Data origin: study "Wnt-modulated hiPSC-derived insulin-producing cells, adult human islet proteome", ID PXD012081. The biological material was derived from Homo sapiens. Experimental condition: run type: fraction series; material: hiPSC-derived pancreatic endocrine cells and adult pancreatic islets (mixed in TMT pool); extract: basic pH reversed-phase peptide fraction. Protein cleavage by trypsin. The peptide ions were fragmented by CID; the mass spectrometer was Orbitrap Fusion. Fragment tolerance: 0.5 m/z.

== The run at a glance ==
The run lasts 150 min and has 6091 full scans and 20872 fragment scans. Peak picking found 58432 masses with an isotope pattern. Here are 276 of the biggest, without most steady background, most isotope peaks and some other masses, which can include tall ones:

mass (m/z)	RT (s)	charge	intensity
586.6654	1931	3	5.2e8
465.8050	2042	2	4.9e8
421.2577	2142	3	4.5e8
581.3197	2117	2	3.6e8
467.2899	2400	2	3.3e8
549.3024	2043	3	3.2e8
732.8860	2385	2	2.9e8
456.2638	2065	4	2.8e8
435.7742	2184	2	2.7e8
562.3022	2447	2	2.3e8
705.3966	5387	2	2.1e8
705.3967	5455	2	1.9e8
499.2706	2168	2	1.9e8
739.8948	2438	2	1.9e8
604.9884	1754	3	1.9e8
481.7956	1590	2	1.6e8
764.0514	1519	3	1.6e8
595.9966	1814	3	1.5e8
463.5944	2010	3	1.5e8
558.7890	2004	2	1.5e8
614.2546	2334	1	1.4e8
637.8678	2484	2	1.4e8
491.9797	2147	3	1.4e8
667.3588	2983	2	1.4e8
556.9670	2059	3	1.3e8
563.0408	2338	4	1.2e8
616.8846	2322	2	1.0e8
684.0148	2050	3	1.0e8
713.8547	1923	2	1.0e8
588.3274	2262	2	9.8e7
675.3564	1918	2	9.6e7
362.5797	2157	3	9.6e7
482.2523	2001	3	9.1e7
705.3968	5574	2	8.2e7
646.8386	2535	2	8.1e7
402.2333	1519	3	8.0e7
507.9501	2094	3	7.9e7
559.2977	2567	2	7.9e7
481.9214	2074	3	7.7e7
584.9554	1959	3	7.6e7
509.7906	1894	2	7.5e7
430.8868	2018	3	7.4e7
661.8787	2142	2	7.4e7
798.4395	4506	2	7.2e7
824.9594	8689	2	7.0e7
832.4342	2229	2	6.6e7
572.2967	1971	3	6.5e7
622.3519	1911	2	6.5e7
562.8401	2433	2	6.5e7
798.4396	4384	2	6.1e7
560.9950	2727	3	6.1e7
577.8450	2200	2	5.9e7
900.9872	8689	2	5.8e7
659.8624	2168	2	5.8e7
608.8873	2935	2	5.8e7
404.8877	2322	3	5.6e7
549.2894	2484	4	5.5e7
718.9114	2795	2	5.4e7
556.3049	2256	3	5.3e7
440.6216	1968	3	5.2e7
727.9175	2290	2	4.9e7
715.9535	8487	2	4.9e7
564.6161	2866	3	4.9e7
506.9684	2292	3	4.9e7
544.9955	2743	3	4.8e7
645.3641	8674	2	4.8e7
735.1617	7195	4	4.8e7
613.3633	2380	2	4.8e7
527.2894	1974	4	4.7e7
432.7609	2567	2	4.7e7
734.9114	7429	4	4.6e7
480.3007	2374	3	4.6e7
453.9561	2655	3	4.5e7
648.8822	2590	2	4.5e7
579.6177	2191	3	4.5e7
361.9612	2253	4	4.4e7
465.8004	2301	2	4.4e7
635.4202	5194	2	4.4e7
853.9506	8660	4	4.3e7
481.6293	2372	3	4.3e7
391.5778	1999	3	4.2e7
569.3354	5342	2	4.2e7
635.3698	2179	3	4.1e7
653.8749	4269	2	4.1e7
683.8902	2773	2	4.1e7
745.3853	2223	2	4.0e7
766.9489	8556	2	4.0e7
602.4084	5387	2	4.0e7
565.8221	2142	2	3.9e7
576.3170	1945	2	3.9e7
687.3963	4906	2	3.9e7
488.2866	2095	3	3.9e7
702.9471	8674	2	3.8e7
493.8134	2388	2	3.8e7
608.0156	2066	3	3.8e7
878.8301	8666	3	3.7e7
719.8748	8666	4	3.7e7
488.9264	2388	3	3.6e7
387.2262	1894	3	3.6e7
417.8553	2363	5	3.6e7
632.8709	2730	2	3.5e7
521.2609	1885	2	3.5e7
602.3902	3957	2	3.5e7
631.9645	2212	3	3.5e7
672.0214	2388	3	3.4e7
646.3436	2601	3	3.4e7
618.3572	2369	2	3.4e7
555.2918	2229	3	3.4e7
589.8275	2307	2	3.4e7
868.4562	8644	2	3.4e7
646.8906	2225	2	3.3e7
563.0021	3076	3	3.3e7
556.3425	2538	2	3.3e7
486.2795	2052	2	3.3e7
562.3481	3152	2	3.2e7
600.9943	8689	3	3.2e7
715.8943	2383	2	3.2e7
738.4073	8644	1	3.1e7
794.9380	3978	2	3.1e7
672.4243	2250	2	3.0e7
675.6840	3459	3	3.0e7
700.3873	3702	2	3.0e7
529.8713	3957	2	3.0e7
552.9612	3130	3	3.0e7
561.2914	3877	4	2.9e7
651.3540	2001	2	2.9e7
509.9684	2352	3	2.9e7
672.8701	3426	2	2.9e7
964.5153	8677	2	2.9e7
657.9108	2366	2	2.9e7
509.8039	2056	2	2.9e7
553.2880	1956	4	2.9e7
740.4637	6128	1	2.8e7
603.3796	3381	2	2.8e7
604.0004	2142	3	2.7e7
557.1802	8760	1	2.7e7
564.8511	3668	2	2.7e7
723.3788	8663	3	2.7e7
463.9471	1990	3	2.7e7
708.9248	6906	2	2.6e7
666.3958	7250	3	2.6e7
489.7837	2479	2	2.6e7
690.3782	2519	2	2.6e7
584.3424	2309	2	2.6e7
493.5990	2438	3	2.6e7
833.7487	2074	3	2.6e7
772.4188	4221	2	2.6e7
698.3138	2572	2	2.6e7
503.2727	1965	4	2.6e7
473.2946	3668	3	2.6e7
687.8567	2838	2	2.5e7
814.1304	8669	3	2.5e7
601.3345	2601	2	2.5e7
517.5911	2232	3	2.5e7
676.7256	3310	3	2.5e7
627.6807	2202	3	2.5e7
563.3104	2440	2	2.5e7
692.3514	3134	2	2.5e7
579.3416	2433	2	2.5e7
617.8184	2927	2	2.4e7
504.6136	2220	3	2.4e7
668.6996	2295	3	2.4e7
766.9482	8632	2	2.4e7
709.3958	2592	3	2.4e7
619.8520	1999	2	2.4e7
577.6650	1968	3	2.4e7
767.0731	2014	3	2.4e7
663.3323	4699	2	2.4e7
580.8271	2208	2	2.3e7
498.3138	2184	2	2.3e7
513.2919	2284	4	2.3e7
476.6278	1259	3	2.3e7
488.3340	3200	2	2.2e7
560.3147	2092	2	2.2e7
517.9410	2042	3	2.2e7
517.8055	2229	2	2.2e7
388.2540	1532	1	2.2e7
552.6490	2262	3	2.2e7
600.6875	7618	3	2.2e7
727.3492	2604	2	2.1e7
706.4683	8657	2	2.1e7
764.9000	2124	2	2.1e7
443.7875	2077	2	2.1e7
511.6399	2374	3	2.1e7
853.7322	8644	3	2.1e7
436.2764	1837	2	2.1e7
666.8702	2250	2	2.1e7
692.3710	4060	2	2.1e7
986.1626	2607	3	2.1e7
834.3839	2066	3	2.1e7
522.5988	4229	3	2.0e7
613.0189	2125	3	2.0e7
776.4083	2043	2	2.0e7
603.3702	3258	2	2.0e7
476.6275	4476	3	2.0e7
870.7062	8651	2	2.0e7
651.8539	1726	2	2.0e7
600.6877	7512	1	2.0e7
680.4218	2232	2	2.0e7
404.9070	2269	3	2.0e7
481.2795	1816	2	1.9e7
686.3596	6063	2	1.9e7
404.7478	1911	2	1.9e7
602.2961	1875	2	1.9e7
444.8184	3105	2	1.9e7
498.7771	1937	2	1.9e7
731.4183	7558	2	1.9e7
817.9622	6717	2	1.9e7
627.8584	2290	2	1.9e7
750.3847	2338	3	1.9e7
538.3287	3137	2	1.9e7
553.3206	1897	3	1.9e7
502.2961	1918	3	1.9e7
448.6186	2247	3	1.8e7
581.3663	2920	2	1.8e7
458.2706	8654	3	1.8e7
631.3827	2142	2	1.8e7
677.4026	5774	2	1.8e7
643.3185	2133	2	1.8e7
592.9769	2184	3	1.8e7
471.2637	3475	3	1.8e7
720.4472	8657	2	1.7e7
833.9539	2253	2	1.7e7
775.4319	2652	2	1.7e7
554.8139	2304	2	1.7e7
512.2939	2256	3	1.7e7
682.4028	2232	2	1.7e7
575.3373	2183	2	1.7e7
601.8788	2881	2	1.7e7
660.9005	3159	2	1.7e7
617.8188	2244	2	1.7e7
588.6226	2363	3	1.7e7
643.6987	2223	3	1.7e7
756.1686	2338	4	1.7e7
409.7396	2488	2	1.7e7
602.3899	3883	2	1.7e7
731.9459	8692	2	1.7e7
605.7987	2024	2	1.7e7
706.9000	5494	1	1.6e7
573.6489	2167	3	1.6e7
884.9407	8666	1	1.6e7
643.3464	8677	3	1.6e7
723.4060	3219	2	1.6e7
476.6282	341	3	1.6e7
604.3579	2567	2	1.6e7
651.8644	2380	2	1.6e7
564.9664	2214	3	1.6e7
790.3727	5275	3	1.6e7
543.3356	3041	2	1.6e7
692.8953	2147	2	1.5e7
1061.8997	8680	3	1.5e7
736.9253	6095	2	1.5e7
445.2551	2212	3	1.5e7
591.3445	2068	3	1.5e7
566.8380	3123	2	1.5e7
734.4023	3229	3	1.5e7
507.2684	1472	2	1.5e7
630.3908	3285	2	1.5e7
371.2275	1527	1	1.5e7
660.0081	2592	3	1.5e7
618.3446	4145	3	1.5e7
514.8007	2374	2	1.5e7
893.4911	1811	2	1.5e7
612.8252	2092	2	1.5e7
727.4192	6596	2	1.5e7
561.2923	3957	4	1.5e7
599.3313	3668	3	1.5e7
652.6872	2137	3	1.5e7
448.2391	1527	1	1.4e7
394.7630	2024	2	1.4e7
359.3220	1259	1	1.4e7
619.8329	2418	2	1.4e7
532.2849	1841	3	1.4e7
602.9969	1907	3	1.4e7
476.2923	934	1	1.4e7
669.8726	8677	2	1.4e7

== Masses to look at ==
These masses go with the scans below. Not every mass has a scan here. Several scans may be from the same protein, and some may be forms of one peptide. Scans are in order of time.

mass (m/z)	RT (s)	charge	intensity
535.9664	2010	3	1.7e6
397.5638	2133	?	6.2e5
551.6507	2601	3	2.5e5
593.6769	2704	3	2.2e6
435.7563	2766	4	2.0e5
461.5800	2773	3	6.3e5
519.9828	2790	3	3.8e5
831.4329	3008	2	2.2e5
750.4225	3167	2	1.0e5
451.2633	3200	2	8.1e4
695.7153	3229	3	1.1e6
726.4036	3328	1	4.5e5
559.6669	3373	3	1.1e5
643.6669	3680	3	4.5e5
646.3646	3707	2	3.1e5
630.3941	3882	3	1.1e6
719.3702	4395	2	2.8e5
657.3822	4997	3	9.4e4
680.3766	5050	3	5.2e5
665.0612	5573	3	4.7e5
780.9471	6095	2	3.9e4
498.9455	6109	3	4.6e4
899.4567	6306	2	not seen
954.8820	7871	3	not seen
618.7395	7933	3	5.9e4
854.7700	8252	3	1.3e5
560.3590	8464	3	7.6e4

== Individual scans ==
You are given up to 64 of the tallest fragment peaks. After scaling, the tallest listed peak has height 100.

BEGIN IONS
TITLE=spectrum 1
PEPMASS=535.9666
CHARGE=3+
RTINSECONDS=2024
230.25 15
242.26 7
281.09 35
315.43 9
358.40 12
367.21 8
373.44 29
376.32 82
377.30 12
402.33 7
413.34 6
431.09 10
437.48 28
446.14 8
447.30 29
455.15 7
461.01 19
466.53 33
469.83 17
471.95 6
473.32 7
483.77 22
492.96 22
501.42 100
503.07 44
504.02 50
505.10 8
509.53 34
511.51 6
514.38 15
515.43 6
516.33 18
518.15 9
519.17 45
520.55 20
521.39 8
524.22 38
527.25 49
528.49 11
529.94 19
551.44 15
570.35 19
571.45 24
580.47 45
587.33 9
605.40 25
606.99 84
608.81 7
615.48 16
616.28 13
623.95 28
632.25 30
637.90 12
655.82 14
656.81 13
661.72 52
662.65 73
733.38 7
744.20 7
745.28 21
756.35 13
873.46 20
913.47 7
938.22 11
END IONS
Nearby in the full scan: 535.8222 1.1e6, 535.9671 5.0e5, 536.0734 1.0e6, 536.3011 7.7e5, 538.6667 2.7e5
Possible sequences:
1. (tmt)-SEGELQQASAK(tmt)	99%
Fragment matches:
501.42	b7++
606.99	b10-H2O++
376.32	y1
580.47	b9++
503.07	b3
632.25	b4
373.44	b5++
447.30	y2
437.48	b6++
605.40	y4
571.45	b9-H2O++
745.28	b5
873.46	b6
529.94	precursor-H2O+++
516.33	y3-H2O
377.30	y1 13C
431.09	y6++
587.33	y4-H2O
446.14	b2
367.21	y5++
733.38	y5

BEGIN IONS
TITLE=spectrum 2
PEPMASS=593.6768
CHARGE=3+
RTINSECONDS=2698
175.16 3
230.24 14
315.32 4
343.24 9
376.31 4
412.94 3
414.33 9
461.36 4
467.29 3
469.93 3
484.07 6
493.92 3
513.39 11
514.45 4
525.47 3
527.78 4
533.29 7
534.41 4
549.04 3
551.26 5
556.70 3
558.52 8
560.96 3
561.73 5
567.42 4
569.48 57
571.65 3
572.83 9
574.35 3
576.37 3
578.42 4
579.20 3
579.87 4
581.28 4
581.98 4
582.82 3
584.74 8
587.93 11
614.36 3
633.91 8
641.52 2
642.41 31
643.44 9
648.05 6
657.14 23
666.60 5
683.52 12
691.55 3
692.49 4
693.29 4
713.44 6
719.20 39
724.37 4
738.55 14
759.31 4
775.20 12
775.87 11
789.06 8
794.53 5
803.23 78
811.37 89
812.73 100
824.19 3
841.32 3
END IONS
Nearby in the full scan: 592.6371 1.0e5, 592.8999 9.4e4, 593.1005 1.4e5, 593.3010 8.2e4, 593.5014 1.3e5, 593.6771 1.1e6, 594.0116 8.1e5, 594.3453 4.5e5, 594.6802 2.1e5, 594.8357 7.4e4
Possible sequences:
1. (tmt)-IAVEAQNK(tmt)YER	99%
Fragment matches:
803.23	b10++
569.48	y7++
719.20	y10++
642.41	b4
657.14	b8++
738.55	b9++
683.52	y9++
513.39	b3
587.93	precursor-H2O+++
414.33	b2
343.24	b1
643.44	b4 13C
633.91	y8++
713.44	b5
315.32	a1
514.45	b3 13C
175.16	y1
467.29	y3

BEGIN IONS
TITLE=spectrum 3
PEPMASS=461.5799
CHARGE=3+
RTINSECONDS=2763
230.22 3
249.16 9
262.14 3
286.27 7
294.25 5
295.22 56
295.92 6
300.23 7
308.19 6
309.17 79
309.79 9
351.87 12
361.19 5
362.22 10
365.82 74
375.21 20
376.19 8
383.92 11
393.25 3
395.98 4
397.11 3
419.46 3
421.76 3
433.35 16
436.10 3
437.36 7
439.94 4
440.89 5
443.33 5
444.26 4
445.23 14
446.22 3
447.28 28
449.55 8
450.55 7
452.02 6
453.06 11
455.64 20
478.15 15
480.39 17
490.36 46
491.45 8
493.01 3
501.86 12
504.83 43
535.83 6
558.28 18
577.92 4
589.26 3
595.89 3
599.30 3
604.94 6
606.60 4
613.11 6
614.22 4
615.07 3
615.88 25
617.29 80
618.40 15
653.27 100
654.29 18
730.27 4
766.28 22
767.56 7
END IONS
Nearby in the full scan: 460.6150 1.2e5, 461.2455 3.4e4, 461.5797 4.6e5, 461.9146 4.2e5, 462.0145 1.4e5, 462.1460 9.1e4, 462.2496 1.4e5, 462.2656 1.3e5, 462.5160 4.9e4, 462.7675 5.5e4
Possible sequences:
1. (tmt)-YSHLYDLSR	99%
Fragment matches:
653.27	y5
617.29	b3
309.17	b3++
365.82	b4++
490.36	y4
504.83	b6++
447.28	b5++
766.28	y6
455.64	precursor-H2O+++
375.21	y3
654.29	y5 13C
480.39	b2
618.40	b3 13C
383.92	y6++
491.45	y4 13C
730.27	b4
393.25	b1
599.30	b3-H2O
589.26	a3
262.14	y2

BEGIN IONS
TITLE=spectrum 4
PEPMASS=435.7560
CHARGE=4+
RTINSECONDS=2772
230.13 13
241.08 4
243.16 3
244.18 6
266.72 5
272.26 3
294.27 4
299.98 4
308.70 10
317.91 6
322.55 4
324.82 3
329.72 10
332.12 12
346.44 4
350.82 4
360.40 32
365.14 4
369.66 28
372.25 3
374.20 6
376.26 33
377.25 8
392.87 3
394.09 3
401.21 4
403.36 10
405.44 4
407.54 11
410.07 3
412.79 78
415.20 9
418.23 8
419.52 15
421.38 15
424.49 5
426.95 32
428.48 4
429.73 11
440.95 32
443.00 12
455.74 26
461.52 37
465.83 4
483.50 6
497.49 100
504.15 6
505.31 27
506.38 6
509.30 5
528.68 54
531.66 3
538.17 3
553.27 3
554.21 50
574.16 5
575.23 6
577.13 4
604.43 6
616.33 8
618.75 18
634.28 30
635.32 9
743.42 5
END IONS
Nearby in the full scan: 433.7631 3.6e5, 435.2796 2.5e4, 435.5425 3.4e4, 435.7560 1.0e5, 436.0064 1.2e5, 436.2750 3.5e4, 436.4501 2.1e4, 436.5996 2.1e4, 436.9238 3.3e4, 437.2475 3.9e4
Possible sequences:
1. (tmt)-EREVHILEEK(tmt)	85%
Fragment matches:
497.49	b6++
412.79	b8+++
554.21	b7++
461.52	y9+++
376.26	y1
440.95	b5++
634.28	y3
369.66	b7+++
505.31	y2
618.75	b8++
332.12	b6+++
635.32	y3 13C
616.33	a3 or y3-H2O
377.25	y1 13C
506.38	y2 13C
743.42	b4

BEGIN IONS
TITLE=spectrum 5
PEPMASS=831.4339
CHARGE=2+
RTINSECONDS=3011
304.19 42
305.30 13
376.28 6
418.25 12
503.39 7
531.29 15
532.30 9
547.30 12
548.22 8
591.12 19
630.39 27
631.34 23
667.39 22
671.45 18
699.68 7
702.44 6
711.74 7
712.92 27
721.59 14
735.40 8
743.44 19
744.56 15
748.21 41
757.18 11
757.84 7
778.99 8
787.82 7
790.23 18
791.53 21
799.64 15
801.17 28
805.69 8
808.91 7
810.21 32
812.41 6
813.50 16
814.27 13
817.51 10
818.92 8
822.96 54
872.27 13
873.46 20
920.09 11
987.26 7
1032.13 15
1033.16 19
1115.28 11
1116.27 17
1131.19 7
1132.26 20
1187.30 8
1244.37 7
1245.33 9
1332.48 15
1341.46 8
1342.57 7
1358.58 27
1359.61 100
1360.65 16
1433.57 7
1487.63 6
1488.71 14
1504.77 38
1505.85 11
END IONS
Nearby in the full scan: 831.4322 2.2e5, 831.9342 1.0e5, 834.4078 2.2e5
Possible sequences:
1. (tmt)-TSLVIENEAGDER	99%
Fragment matches:
304.19	y2
630.39	b4
1358.58	b11
743.44	b5
790.23	y7
531.29	b3
418.25	b2
547.30	y5
503.39	a3
1487.63	b12

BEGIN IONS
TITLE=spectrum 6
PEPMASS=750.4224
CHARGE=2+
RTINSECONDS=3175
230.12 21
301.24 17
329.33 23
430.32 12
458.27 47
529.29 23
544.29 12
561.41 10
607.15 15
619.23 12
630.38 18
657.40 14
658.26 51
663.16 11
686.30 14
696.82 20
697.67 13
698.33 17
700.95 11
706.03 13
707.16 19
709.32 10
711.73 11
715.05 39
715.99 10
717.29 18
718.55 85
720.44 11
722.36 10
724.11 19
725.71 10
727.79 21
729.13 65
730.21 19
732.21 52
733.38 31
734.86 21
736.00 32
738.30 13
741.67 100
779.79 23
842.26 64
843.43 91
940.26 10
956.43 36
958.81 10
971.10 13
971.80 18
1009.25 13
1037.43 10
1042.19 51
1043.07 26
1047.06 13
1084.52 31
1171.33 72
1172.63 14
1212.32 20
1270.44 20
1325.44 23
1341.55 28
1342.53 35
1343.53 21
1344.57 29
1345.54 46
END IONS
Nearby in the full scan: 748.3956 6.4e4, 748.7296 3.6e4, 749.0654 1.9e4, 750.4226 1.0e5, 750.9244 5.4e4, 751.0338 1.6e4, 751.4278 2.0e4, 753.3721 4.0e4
Possible sequences:
1. (tmt)-VEAEGQLQQLR	99%
Fragment matches:
741.67	precursor-H2O++
843.43	b6
1171.33	y10
842.26	y7
658.26	b4
1042.19	y9
458.27	b2
715.05	b5
956.43	b7
1084.52	b8
1043.07	y9 13C
329.33	b1 or y5++
529.29	b3
1325.44	b10
630.38	a4
301.24	a1
657.40	y5
544.29	y4
430.32	a2
715.99	b5 13C

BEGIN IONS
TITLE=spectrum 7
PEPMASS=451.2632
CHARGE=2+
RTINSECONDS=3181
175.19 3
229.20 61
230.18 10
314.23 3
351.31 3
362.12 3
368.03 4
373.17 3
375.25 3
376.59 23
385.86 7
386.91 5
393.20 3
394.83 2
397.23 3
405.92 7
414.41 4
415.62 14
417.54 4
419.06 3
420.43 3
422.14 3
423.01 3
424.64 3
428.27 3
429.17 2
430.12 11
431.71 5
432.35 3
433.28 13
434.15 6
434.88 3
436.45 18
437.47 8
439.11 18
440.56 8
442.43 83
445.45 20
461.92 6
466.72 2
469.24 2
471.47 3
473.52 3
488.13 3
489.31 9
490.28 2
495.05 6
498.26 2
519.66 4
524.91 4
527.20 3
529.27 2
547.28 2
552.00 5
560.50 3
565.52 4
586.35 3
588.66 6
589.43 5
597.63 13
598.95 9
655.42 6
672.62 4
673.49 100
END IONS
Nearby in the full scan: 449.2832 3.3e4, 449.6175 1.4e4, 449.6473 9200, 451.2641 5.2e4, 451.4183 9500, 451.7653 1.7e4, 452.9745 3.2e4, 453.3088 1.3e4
Possible sequences: unidentified

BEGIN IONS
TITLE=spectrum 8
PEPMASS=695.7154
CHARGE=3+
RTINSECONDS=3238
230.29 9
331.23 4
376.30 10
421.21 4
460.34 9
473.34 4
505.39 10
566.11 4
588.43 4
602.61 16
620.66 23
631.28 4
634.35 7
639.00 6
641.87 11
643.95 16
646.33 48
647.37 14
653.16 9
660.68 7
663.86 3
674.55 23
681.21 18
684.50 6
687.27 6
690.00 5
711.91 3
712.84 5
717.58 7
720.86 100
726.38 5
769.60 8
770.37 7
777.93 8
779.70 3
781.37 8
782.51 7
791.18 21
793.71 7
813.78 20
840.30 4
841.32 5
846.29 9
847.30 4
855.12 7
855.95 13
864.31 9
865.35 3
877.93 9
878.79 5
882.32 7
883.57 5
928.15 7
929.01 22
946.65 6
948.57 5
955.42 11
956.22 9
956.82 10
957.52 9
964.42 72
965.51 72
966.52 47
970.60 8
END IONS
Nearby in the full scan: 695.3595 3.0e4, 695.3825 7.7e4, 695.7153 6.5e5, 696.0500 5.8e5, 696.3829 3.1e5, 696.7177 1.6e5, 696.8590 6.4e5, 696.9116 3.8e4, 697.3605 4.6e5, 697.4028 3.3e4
Possible sequences:
1. (tmt)-TEADAEK(tmt)TFEEK(tmt)	99%
Fragment matches:
720.86	y8++
646.33	b4
620.66	y6++
791.18	b10++
813.78	y10++
602.61	b7++
643.95	b8-H2O++
647.37	b4 13C
505.39	y2
376.30	y1
846.29	b6 or b11-H2O++
653.16	b8++
460.34	b2
877.93	y11++
777.93	y9++
781.37	y4
634.35	y3
726.38	b9++
331.23	b1

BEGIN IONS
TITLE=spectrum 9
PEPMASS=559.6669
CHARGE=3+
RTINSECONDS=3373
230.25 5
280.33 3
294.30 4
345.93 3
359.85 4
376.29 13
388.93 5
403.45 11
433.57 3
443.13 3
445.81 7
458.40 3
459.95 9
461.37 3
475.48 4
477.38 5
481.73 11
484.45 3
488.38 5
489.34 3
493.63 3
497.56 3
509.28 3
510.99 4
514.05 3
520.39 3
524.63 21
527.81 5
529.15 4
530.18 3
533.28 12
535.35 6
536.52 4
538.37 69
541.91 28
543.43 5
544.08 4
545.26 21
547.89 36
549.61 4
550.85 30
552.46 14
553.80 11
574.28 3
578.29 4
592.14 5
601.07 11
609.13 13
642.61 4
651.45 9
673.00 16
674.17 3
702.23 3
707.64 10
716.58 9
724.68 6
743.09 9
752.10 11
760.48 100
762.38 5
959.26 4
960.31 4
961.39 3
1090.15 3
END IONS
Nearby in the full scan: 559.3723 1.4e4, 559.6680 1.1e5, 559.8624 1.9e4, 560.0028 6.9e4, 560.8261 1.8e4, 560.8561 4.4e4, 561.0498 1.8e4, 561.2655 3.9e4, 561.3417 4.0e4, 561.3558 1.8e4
Possible sequences:
1. (tmt)-K(tmt)MSLGQLQSAR	99%
Fragment matches:
673.00	b8++
552.46	b6++
609.13	b7++
403.45	b3++
553.80	precursor-H2O+++
752.10	b10++
707.64	b9-H2O++
716.58	b9++
459.95	b4++
743.09	b10-H2O++
488.38	b5++
461.37	y4
574.28	y5

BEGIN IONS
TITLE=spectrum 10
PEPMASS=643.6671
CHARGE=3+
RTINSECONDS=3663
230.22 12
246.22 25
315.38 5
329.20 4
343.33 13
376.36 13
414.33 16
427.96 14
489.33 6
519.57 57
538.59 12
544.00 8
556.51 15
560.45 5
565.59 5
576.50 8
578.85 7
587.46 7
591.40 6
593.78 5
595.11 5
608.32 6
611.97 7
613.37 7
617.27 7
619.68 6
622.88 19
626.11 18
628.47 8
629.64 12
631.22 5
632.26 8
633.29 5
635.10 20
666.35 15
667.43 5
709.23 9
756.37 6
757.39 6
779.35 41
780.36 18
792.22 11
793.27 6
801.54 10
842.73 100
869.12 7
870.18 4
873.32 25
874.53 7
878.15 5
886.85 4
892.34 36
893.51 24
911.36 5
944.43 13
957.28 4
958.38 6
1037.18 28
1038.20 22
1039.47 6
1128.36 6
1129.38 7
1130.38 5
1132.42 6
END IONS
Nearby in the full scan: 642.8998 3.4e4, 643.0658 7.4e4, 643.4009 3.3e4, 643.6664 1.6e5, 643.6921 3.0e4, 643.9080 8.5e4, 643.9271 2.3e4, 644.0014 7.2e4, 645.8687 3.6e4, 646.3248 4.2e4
Possible sequences:
1. (tmt)-TTYALLPAC(cam)GPHGDAR	99%
Fragment matches:
842.73	b14++
519.57	y10++
779.35	b5
892.34	b6
1037.18	y10
246.22	y2
893.51	b6 13C
1038.20	y10 13C
635.10	y6-NH3
780.36	b5 13C
666.35	b4
709.23	y7
632.26	y12++
756.37	b12++
878.15	b15++
595.11	b3
667.43	b4 13C

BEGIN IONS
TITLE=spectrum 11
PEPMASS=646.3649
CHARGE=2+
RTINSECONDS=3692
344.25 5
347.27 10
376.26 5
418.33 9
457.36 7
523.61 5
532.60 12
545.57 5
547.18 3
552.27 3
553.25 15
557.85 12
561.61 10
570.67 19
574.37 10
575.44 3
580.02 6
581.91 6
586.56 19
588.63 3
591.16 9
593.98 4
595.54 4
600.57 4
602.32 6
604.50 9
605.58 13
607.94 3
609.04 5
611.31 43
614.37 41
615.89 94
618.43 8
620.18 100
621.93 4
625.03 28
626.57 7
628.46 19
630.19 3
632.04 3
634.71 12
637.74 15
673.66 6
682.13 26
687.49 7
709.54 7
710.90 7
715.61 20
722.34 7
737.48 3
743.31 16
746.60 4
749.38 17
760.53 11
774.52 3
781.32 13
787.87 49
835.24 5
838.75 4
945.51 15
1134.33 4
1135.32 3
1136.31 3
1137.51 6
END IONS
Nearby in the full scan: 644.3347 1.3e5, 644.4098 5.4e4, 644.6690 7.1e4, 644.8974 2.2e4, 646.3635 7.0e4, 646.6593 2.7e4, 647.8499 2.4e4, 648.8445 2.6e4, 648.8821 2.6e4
Possible sequences:
1. (tmt)-NILPYDATR	90%
Fragment matches:
945.51	b6
553.25	b3-NH3
347.27	y3
418.33	y7++
722.34	y6
457.36	b2
344.25	b1
552.27	b3-H2O

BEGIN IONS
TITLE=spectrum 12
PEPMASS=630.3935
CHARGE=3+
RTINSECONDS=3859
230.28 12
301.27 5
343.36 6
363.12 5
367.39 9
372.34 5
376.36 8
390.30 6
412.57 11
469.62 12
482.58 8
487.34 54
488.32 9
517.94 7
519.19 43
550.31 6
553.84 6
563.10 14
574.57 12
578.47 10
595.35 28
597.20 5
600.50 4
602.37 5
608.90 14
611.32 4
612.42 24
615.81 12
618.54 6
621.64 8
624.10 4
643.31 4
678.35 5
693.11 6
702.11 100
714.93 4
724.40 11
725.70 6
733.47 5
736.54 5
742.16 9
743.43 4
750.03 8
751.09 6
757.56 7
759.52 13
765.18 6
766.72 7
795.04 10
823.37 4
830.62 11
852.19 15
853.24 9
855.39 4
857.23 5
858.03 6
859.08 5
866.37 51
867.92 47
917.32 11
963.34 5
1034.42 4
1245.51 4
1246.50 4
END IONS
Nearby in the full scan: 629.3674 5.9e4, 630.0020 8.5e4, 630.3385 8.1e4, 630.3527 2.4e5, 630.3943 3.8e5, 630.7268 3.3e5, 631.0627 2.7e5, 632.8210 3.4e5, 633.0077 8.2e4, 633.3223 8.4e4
Possible sequences:
1. (tmt)-AAN(deam)GVVLATEK(tmt)K(tmt)	99%
Fragment matches:
702.11	y9++
487.34	b3
759.52	y10++
574.57	y6++
724.40	b6-H2O
795.04	y11++
367.39	y2++
488.32	b3 13C
482.58	y4++
376.36	y1
757.56	b11++
517.94	y5++
372.34	b2
301.27	b1
733.47	y2
624.10	y7++
643.31	b5
855.39	b7

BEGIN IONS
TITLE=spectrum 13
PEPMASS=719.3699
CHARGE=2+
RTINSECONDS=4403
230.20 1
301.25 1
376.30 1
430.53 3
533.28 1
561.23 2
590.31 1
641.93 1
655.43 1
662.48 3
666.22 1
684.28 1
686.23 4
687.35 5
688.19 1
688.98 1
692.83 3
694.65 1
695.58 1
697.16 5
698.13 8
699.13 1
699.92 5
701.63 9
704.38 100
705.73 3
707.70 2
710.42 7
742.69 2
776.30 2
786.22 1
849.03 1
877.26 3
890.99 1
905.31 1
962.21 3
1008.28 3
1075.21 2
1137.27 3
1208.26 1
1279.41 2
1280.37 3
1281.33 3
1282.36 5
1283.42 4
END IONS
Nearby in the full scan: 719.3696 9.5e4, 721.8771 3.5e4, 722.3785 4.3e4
Possible sequences:
1. (tmt)-AEMTWGGLSTR	90%
Fragment matches:
710.42	precursor-H2O++
1008.28	y9
1137.27	y10
962.21	b7
776.30	y7

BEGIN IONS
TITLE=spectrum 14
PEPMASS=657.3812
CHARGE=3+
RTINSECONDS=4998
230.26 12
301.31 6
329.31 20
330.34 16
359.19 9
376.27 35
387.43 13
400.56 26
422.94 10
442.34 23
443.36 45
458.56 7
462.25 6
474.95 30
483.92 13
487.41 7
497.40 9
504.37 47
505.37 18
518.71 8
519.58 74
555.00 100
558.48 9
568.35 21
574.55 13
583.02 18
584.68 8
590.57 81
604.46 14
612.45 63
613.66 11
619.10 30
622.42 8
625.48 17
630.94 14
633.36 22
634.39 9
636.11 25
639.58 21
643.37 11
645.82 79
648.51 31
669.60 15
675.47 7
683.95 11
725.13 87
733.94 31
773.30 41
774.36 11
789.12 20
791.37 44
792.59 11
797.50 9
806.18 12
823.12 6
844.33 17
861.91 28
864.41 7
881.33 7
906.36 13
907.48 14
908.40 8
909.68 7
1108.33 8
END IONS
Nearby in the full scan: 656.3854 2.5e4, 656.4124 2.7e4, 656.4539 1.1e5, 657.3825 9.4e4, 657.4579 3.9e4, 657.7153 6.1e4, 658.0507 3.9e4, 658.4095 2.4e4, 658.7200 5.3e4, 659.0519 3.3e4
Possible sequences:
1. (tmt)-VSPVPLSGAAAGTEQK(tmt)	99%
Fragment matches:
555.00	b10++
725.13	b14-H2O++
590.57	b11++
519.58	b9++
612.45	b4
504.37	y2
791.37	y5
376.27	y1
733.94	b14++
619.10	b12++
474.95	b8-H2O++
633.36	y3
789.12	b15-H2O++
329.31	b1
505.37	y2 13C
669.60	b13++
483.92	b8++
634.39	y3 13C
622.42	y11-H2O++
909.68	b7
487.41	y2-NH3
301.31	a1

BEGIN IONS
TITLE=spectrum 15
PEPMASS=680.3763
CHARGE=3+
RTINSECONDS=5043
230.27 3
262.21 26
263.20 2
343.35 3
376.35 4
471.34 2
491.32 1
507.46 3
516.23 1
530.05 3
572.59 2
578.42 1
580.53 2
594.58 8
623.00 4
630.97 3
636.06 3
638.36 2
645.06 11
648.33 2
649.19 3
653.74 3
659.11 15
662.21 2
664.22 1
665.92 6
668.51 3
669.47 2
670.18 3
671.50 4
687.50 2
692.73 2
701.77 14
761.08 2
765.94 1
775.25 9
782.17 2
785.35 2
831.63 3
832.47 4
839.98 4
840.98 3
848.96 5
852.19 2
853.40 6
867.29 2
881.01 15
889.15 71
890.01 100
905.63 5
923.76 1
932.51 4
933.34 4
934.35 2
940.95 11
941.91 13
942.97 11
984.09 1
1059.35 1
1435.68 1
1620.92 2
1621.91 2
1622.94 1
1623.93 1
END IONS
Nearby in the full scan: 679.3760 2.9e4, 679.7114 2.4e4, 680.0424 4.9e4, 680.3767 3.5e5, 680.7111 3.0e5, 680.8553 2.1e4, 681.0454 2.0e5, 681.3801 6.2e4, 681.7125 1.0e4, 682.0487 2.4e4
Possible sequences:
1. (tmt)-LQTEK(tmt)ETLFNDSR	99%
Fragment matches:
889.15	b11++
262.21	y2
701.77	b8++
645.06	b7++
775.25	b9++
594.58	b6++
848.96	y12++
839.98	y12-H2O++
376.35	y6++
670.18	y9++
530.05	b5++
636.06	b7-H2O++
343.35	b1
638.36	y5
572.59	b3
471.34	b2

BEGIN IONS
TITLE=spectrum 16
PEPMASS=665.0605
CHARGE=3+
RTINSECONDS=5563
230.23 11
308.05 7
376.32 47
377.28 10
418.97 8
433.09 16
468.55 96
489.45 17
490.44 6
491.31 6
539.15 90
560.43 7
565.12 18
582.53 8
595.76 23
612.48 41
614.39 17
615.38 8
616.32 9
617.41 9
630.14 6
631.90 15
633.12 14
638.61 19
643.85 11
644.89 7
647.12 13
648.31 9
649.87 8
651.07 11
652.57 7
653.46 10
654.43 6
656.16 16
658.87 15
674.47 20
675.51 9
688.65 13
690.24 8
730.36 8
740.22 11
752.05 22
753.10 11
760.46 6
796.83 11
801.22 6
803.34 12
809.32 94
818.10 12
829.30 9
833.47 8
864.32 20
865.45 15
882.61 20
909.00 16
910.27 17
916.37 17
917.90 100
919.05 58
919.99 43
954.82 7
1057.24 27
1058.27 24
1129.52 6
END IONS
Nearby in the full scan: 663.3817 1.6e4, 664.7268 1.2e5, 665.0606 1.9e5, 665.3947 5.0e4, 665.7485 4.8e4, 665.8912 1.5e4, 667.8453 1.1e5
Possible sequences:
1. (tmt)-LRDLHPDLEGQLK(tmt) selected as M+1	99%
Fragment matches:
809.32	b12++
539.15	b7++
376.32	y1
595.76	b8++
674.47	y4
565.12	y8++
614.39	b3
489.45	y2
433.09	b5++
658.87	precursor-H2O+++
688.65	b10++
803.34	y5
651.07	b9-H2O++
377.28	y1 13C
675.51	y4 13C
690.24	y10++
615.38	b3 13C
308.05	b3++
490.44	y2 13C

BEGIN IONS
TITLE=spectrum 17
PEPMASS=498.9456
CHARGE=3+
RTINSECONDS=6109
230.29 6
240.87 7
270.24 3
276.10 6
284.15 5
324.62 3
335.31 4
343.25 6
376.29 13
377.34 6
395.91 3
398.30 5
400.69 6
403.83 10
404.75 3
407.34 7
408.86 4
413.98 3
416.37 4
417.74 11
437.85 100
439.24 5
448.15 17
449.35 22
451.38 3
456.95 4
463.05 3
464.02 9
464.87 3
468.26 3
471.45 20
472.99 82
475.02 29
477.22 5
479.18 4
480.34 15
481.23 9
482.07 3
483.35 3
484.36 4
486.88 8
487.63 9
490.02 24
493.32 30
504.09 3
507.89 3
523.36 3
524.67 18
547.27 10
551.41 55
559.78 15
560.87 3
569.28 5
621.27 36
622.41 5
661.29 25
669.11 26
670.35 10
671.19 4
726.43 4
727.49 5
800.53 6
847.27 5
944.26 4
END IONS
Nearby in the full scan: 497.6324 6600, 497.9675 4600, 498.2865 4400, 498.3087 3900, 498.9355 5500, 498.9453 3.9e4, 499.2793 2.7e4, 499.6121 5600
Possible sequences:
1. (tmt)-IHAPWNVLC(cam)R	99%
Fragment matches:
472.99	y7++
551.41	b3
493.32	precursor-H2O+++
475.02	b6++
661.29	y5
524.67	b7++
448.15	y3
480.34	b2
417.74	b5++
547.27	y4
343.25	b1
847.27	y6
523.36	a3

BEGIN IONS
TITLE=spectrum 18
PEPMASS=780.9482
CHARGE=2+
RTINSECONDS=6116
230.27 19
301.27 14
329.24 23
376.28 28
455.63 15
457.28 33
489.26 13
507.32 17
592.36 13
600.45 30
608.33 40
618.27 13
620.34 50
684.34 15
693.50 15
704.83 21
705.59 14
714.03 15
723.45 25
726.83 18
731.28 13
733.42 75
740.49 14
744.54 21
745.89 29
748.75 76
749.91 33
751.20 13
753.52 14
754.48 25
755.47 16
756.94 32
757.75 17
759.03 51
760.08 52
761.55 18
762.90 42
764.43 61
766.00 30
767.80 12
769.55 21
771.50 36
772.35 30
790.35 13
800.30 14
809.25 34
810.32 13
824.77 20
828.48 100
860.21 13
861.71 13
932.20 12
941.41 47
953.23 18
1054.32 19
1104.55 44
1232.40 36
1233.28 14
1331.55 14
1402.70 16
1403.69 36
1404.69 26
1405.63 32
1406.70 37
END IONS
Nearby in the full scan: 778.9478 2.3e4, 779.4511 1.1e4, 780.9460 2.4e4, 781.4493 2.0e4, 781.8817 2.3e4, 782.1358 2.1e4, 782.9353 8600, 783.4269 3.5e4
Possible sequences:
1. (tmt)-VQYLGYTMK(tmt)	99%
Fragment matches:
828.48	y5
733.42	b4
620.34	b3
941.41	y6
1104.55	y7
608.33	y3
771.50	y4
457.28	b2
376.28	y1
329.24	b1
507.32	y2
301.27	a1
592.36	a3
790.35	b5
489.26	y2-H2O

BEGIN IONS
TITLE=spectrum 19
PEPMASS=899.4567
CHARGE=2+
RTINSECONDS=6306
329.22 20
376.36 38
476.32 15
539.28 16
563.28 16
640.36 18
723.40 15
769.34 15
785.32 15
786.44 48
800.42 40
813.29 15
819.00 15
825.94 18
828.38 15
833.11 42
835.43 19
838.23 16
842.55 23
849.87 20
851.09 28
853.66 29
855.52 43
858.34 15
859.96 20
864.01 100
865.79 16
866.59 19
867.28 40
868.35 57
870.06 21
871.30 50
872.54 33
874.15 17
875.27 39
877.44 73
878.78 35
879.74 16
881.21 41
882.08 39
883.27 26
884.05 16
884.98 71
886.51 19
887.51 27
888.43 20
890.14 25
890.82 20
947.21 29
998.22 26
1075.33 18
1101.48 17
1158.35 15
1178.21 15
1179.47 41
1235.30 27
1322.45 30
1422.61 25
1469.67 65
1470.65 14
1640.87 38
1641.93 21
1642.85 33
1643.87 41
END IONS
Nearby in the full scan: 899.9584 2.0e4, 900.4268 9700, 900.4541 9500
Possible sequences:
1. (tmt)-VFSC(cam)QFC(cam)TYK(tmt)	99%
Fragment matches:
1469.67	y9
800.42	y4
376.36	y1
1322.45	y8
947.21	y5
1235.30	y7
998.22	b6
1422.61	b9
329.22	b1
1075.33	y6
640.36	y3
539.28	y2
563.28	b3
1158.35	b7
723.40	b4
476.32	b2
1470.65	y9 13C

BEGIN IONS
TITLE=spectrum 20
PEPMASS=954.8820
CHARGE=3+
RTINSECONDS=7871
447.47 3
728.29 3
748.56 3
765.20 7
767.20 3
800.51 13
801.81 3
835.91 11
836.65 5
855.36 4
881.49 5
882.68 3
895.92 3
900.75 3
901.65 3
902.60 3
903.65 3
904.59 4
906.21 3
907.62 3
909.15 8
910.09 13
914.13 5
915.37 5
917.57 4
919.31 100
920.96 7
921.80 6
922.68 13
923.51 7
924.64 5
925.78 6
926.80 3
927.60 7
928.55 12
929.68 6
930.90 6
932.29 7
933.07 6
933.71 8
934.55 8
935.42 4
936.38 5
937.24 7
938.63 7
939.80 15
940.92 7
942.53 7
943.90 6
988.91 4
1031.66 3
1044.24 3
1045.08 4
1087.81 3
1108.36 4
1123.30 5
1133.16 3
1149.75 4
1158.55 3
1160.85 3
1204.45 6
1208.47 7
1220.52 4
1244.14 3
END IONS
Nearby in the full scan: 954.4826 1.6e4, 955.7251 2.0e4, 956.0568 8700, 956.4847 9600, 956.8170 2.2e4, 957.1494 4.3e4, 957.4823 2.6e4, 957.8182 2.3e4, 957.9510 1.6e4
Possible sequences:
1. (tmt)-K(tmt)GAILSEEELAAM(ox)SPTAAAVAK(tmt) selected as M+1	45%
Fragment matches:
800.51	b11++
835.91	b12++
917.57	y16++

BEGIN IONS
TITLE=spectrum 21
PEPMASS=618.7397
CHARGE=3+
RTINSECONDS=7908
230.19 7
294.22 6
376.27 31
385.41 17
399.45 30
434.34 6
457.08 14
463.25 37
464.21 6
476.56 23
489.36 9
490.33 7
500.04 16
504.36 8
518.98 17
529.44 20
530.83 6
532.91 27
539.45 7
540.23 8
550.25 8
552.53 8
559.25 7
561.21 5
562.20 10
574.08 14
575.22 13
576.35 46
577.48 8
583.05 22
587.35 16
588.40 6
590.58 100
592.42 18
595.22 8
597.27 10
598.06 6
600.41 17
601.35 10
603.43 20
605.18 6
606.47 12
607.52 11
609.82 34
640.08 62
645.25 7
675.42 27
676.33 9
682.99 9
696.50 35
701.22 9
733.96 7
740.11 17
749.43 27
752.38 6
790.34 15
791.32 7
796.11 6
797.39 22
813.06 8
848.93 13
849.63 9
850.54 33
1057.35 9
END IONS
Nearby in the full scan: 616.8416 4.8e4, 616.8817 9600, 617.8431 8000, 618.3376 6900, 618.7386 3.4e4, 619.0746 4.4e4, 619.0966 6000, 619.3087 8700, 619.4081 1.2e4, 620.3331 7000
Possible sequences:
1. (tmt)-K(tmt)PIPGIDVLSK(tmt)	99%
Fragment matches:
590.58	b7++
640.08	b8++
576.35	y3
463.25	y2
696.50	b9++
376.27	y1
399.45	b3++
532.91	b6++
675.42	y4
476.56	b5++
797.39	b3
529.44	y8++
740.11	b10++
587.35	b1
790.34	y5
676.33	y4 13C
577.48	y3 13C
791.32	y5 13C
464.21	y2 13C
588.40	b1 13C
294.22	b1++

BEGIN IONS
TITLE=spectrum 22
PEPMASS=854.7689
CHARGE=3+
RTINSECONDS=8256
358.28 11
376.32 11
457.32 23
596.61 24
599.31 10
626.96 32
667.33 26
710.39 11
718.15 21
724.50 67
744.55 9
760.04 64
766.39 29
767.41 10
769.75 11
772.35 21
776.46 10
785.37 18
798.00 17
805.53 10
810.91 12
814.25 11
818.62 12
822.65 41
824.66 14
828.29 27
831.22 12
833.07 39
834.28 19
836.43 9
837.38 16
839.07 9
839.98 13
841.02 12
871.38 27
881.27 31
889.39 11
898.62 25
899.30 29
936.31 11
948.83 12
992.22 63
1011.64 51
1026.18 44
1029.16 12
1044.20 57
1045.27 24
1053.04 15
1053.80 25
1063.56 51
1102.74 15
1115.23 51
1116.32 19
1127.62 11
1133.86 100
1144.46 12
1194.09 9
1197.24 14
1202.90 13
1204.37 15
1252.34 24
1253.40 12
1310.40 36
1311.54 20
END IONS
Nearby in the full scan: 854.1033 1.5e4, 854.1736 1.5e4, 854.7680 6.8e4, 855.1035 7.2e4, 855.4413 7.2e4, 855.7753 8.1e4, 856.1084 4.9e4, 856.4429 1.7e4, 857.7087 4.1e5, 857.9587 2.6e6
Possible sequences:
1. (tmt)-QVPGSSPEWLHAYDVC(cam)MK(tmt)	99%
Fragment matches:
724.50	b11++
760.04	b12++
1044.20	y6
1115.23	y7
1310.40	b10
626.96	y8++
881.27	y5
899.30	b14++
766.39	y4
667.33	y3
1053.80	y16++
1045.27	y6 13C
1252.34	y8
457.32	b2
1311.54	b10 13C
1116.32	y7 13C
785.37	b6
1102.74	y17++
948.83	b15++
1253.40	y8 13C
889.39	y12++
376.32	y1
776.46	y10++
599.31	b9++
767.41	y4 13C

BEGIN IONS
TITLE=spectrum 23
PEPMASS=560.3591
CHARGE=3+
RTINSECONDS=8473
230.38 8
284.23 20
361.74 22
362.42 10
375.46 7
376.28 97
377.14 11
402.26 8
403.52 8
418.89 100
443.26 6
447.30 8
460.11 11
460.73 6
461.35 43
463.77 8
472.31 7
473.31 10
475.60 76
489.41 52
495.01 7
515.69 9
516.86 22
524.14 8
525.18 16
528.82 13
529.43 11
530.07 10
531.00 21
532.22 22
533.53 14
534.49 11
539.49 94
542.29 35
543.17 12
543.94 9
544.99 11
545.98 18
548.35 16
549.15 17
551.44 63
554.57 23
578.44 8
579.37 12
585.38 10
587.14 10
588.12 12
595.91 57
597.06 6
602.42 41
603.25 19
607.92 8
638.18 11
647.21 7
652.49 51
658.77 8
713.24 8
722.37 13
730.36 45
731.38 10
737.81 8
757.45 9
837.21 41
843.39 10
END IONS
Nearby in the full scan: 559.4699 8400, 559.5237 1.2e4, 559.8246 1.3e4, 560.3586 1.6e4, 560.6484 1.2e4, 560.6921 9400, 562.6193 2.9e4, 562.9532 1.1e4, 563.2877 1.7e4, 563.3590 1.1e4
Possible sequences:
1. (tmt)-ELLHNIQLLK(tmt)	99%
Fragment matches:
418.89	b5++
376.28	y1
539.49	b7++
475.60	b6++
595.91	b8++
489.41	y2
652.49	b9++
730.36	y4
602.42	y3
554.57	precursor-H2O+++
361.74	b4++
603.25	y3 13C
722.37	b4
377.14	y1 13C
843.39	y5
585.38	b3
731.38	y4 13C
403.52	y8+++

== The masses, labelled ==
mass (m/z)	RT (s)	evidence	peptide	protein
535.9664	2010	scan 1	(tmt)-SEGELQQASAK(tmt)	GOLGA4
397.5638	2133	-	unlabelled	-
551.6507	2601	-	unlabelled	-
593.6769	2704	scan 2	(tmt)-IAVEAQNK(tmt)YER	TPR
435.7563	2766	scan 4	(tmt)-EREVHILEEK(tmt)	GOLGA4
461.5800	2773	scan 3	(tmt)-YSHLYDLSR	NBAS
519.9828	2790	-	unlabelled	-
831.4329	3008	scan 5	(tmt)-TSLVIENEAGDER	ITIH2
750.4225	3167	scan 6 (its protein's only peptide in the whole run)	(tmt)-VEAEGQLQQLR	CROCC (rests on one peptide)
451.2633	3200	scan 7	unlabelled	-
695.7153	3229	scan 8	(tmt)-TEADAEK(tmt)TFEEK(tmt)	NCL
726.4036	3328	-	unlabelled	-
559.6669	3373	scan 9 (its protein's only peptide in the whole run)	(tmt)-K(tmt)MSLGQLQSAR	LMCD1 (rests on one peptide)
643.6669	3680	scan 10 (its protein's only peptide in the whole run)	(tmt)-TTYALLPAC(cam)GPHGDAR	NACAD (rests on one peptide)
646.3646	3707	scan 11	(tmt)-NILPYDATR	PTPN13 (or a close relative)
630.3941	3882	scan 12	(tmt)-AAN(deam)GVVLATEK(tmt)K(tmt)	PSMA2
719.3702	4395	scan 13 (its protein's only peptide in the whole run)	(tmt)-AEMTWGGLSTR	MOXD1 (rests on one peptide)
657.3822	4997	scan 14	(tmt)-VSPVPLSGAAAGTEQK(tmt)	ZNF462
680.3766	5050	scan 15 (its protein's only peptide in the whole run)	(tmt)-LQTEK(tmt)ETLFNDSR	GRIPAP1 (rests on one peptide)
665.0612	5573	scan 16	(tmt)-LRDLHPDLEGQLK(tmt) selected as M+1	UGGT1
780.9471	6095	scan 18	(tmt)-VQYLGYTMK(tmt)	TUT4
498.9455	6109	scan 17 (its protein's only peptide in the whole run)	(tmt)-IHAPWNVLC(cam)R	ANO1 (rests on one peptide)
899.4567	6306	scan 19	(tmt)-VFSC(cam)QFC(cam)TYK(tmt)	ZNF462
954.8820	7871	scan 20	(tmt)-K(tmt)GAILSEEELAAM(ox)SPTAAAVAK(tmt) selected as M+1 (only a guess)	TPR, if the peptide is right
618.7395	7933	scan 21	(tmt)-K(tmt)PIPGIDVLSK(tmt)	PTPN13
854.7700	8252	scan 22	(tmt)-QVPGSSPEWLHAYDVC(cam)MK(tmt)	NBAS
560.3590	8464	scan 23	(tmt)-ELLHNIQLLK(tmt)	PIBF1

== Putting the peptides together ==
- Scans 1 and 4: 2 peptides of Golgin subfamily A member 4 (GOLGA4, Q13439). These scans cover residues 789-799 and 1685-1694 of its 2230 residues.
- Scans 3 and 22: 2 peptides of NBAS subunit of NRZ tethering complex (NBAS, A2RRP1). These scans cover residues 1865-1882 and 1987-1995 of its 2371 residues.
- Scans 11 and 21: 2 peptides of Tyrosine-protein phosphatase non-receptor type 13 (PTPN13, Q12923). These scans cover residues 285-295 and 2245-2253 of its 2485 residues. 1 of the peptides could also come from a close relative.
- Scans 14 and 19: 2 peptides of Zinc finger protein 462 (ZNF462, Q96JM2). These scans cover residues 161-170 and 2171-2186 of its 2506 residues.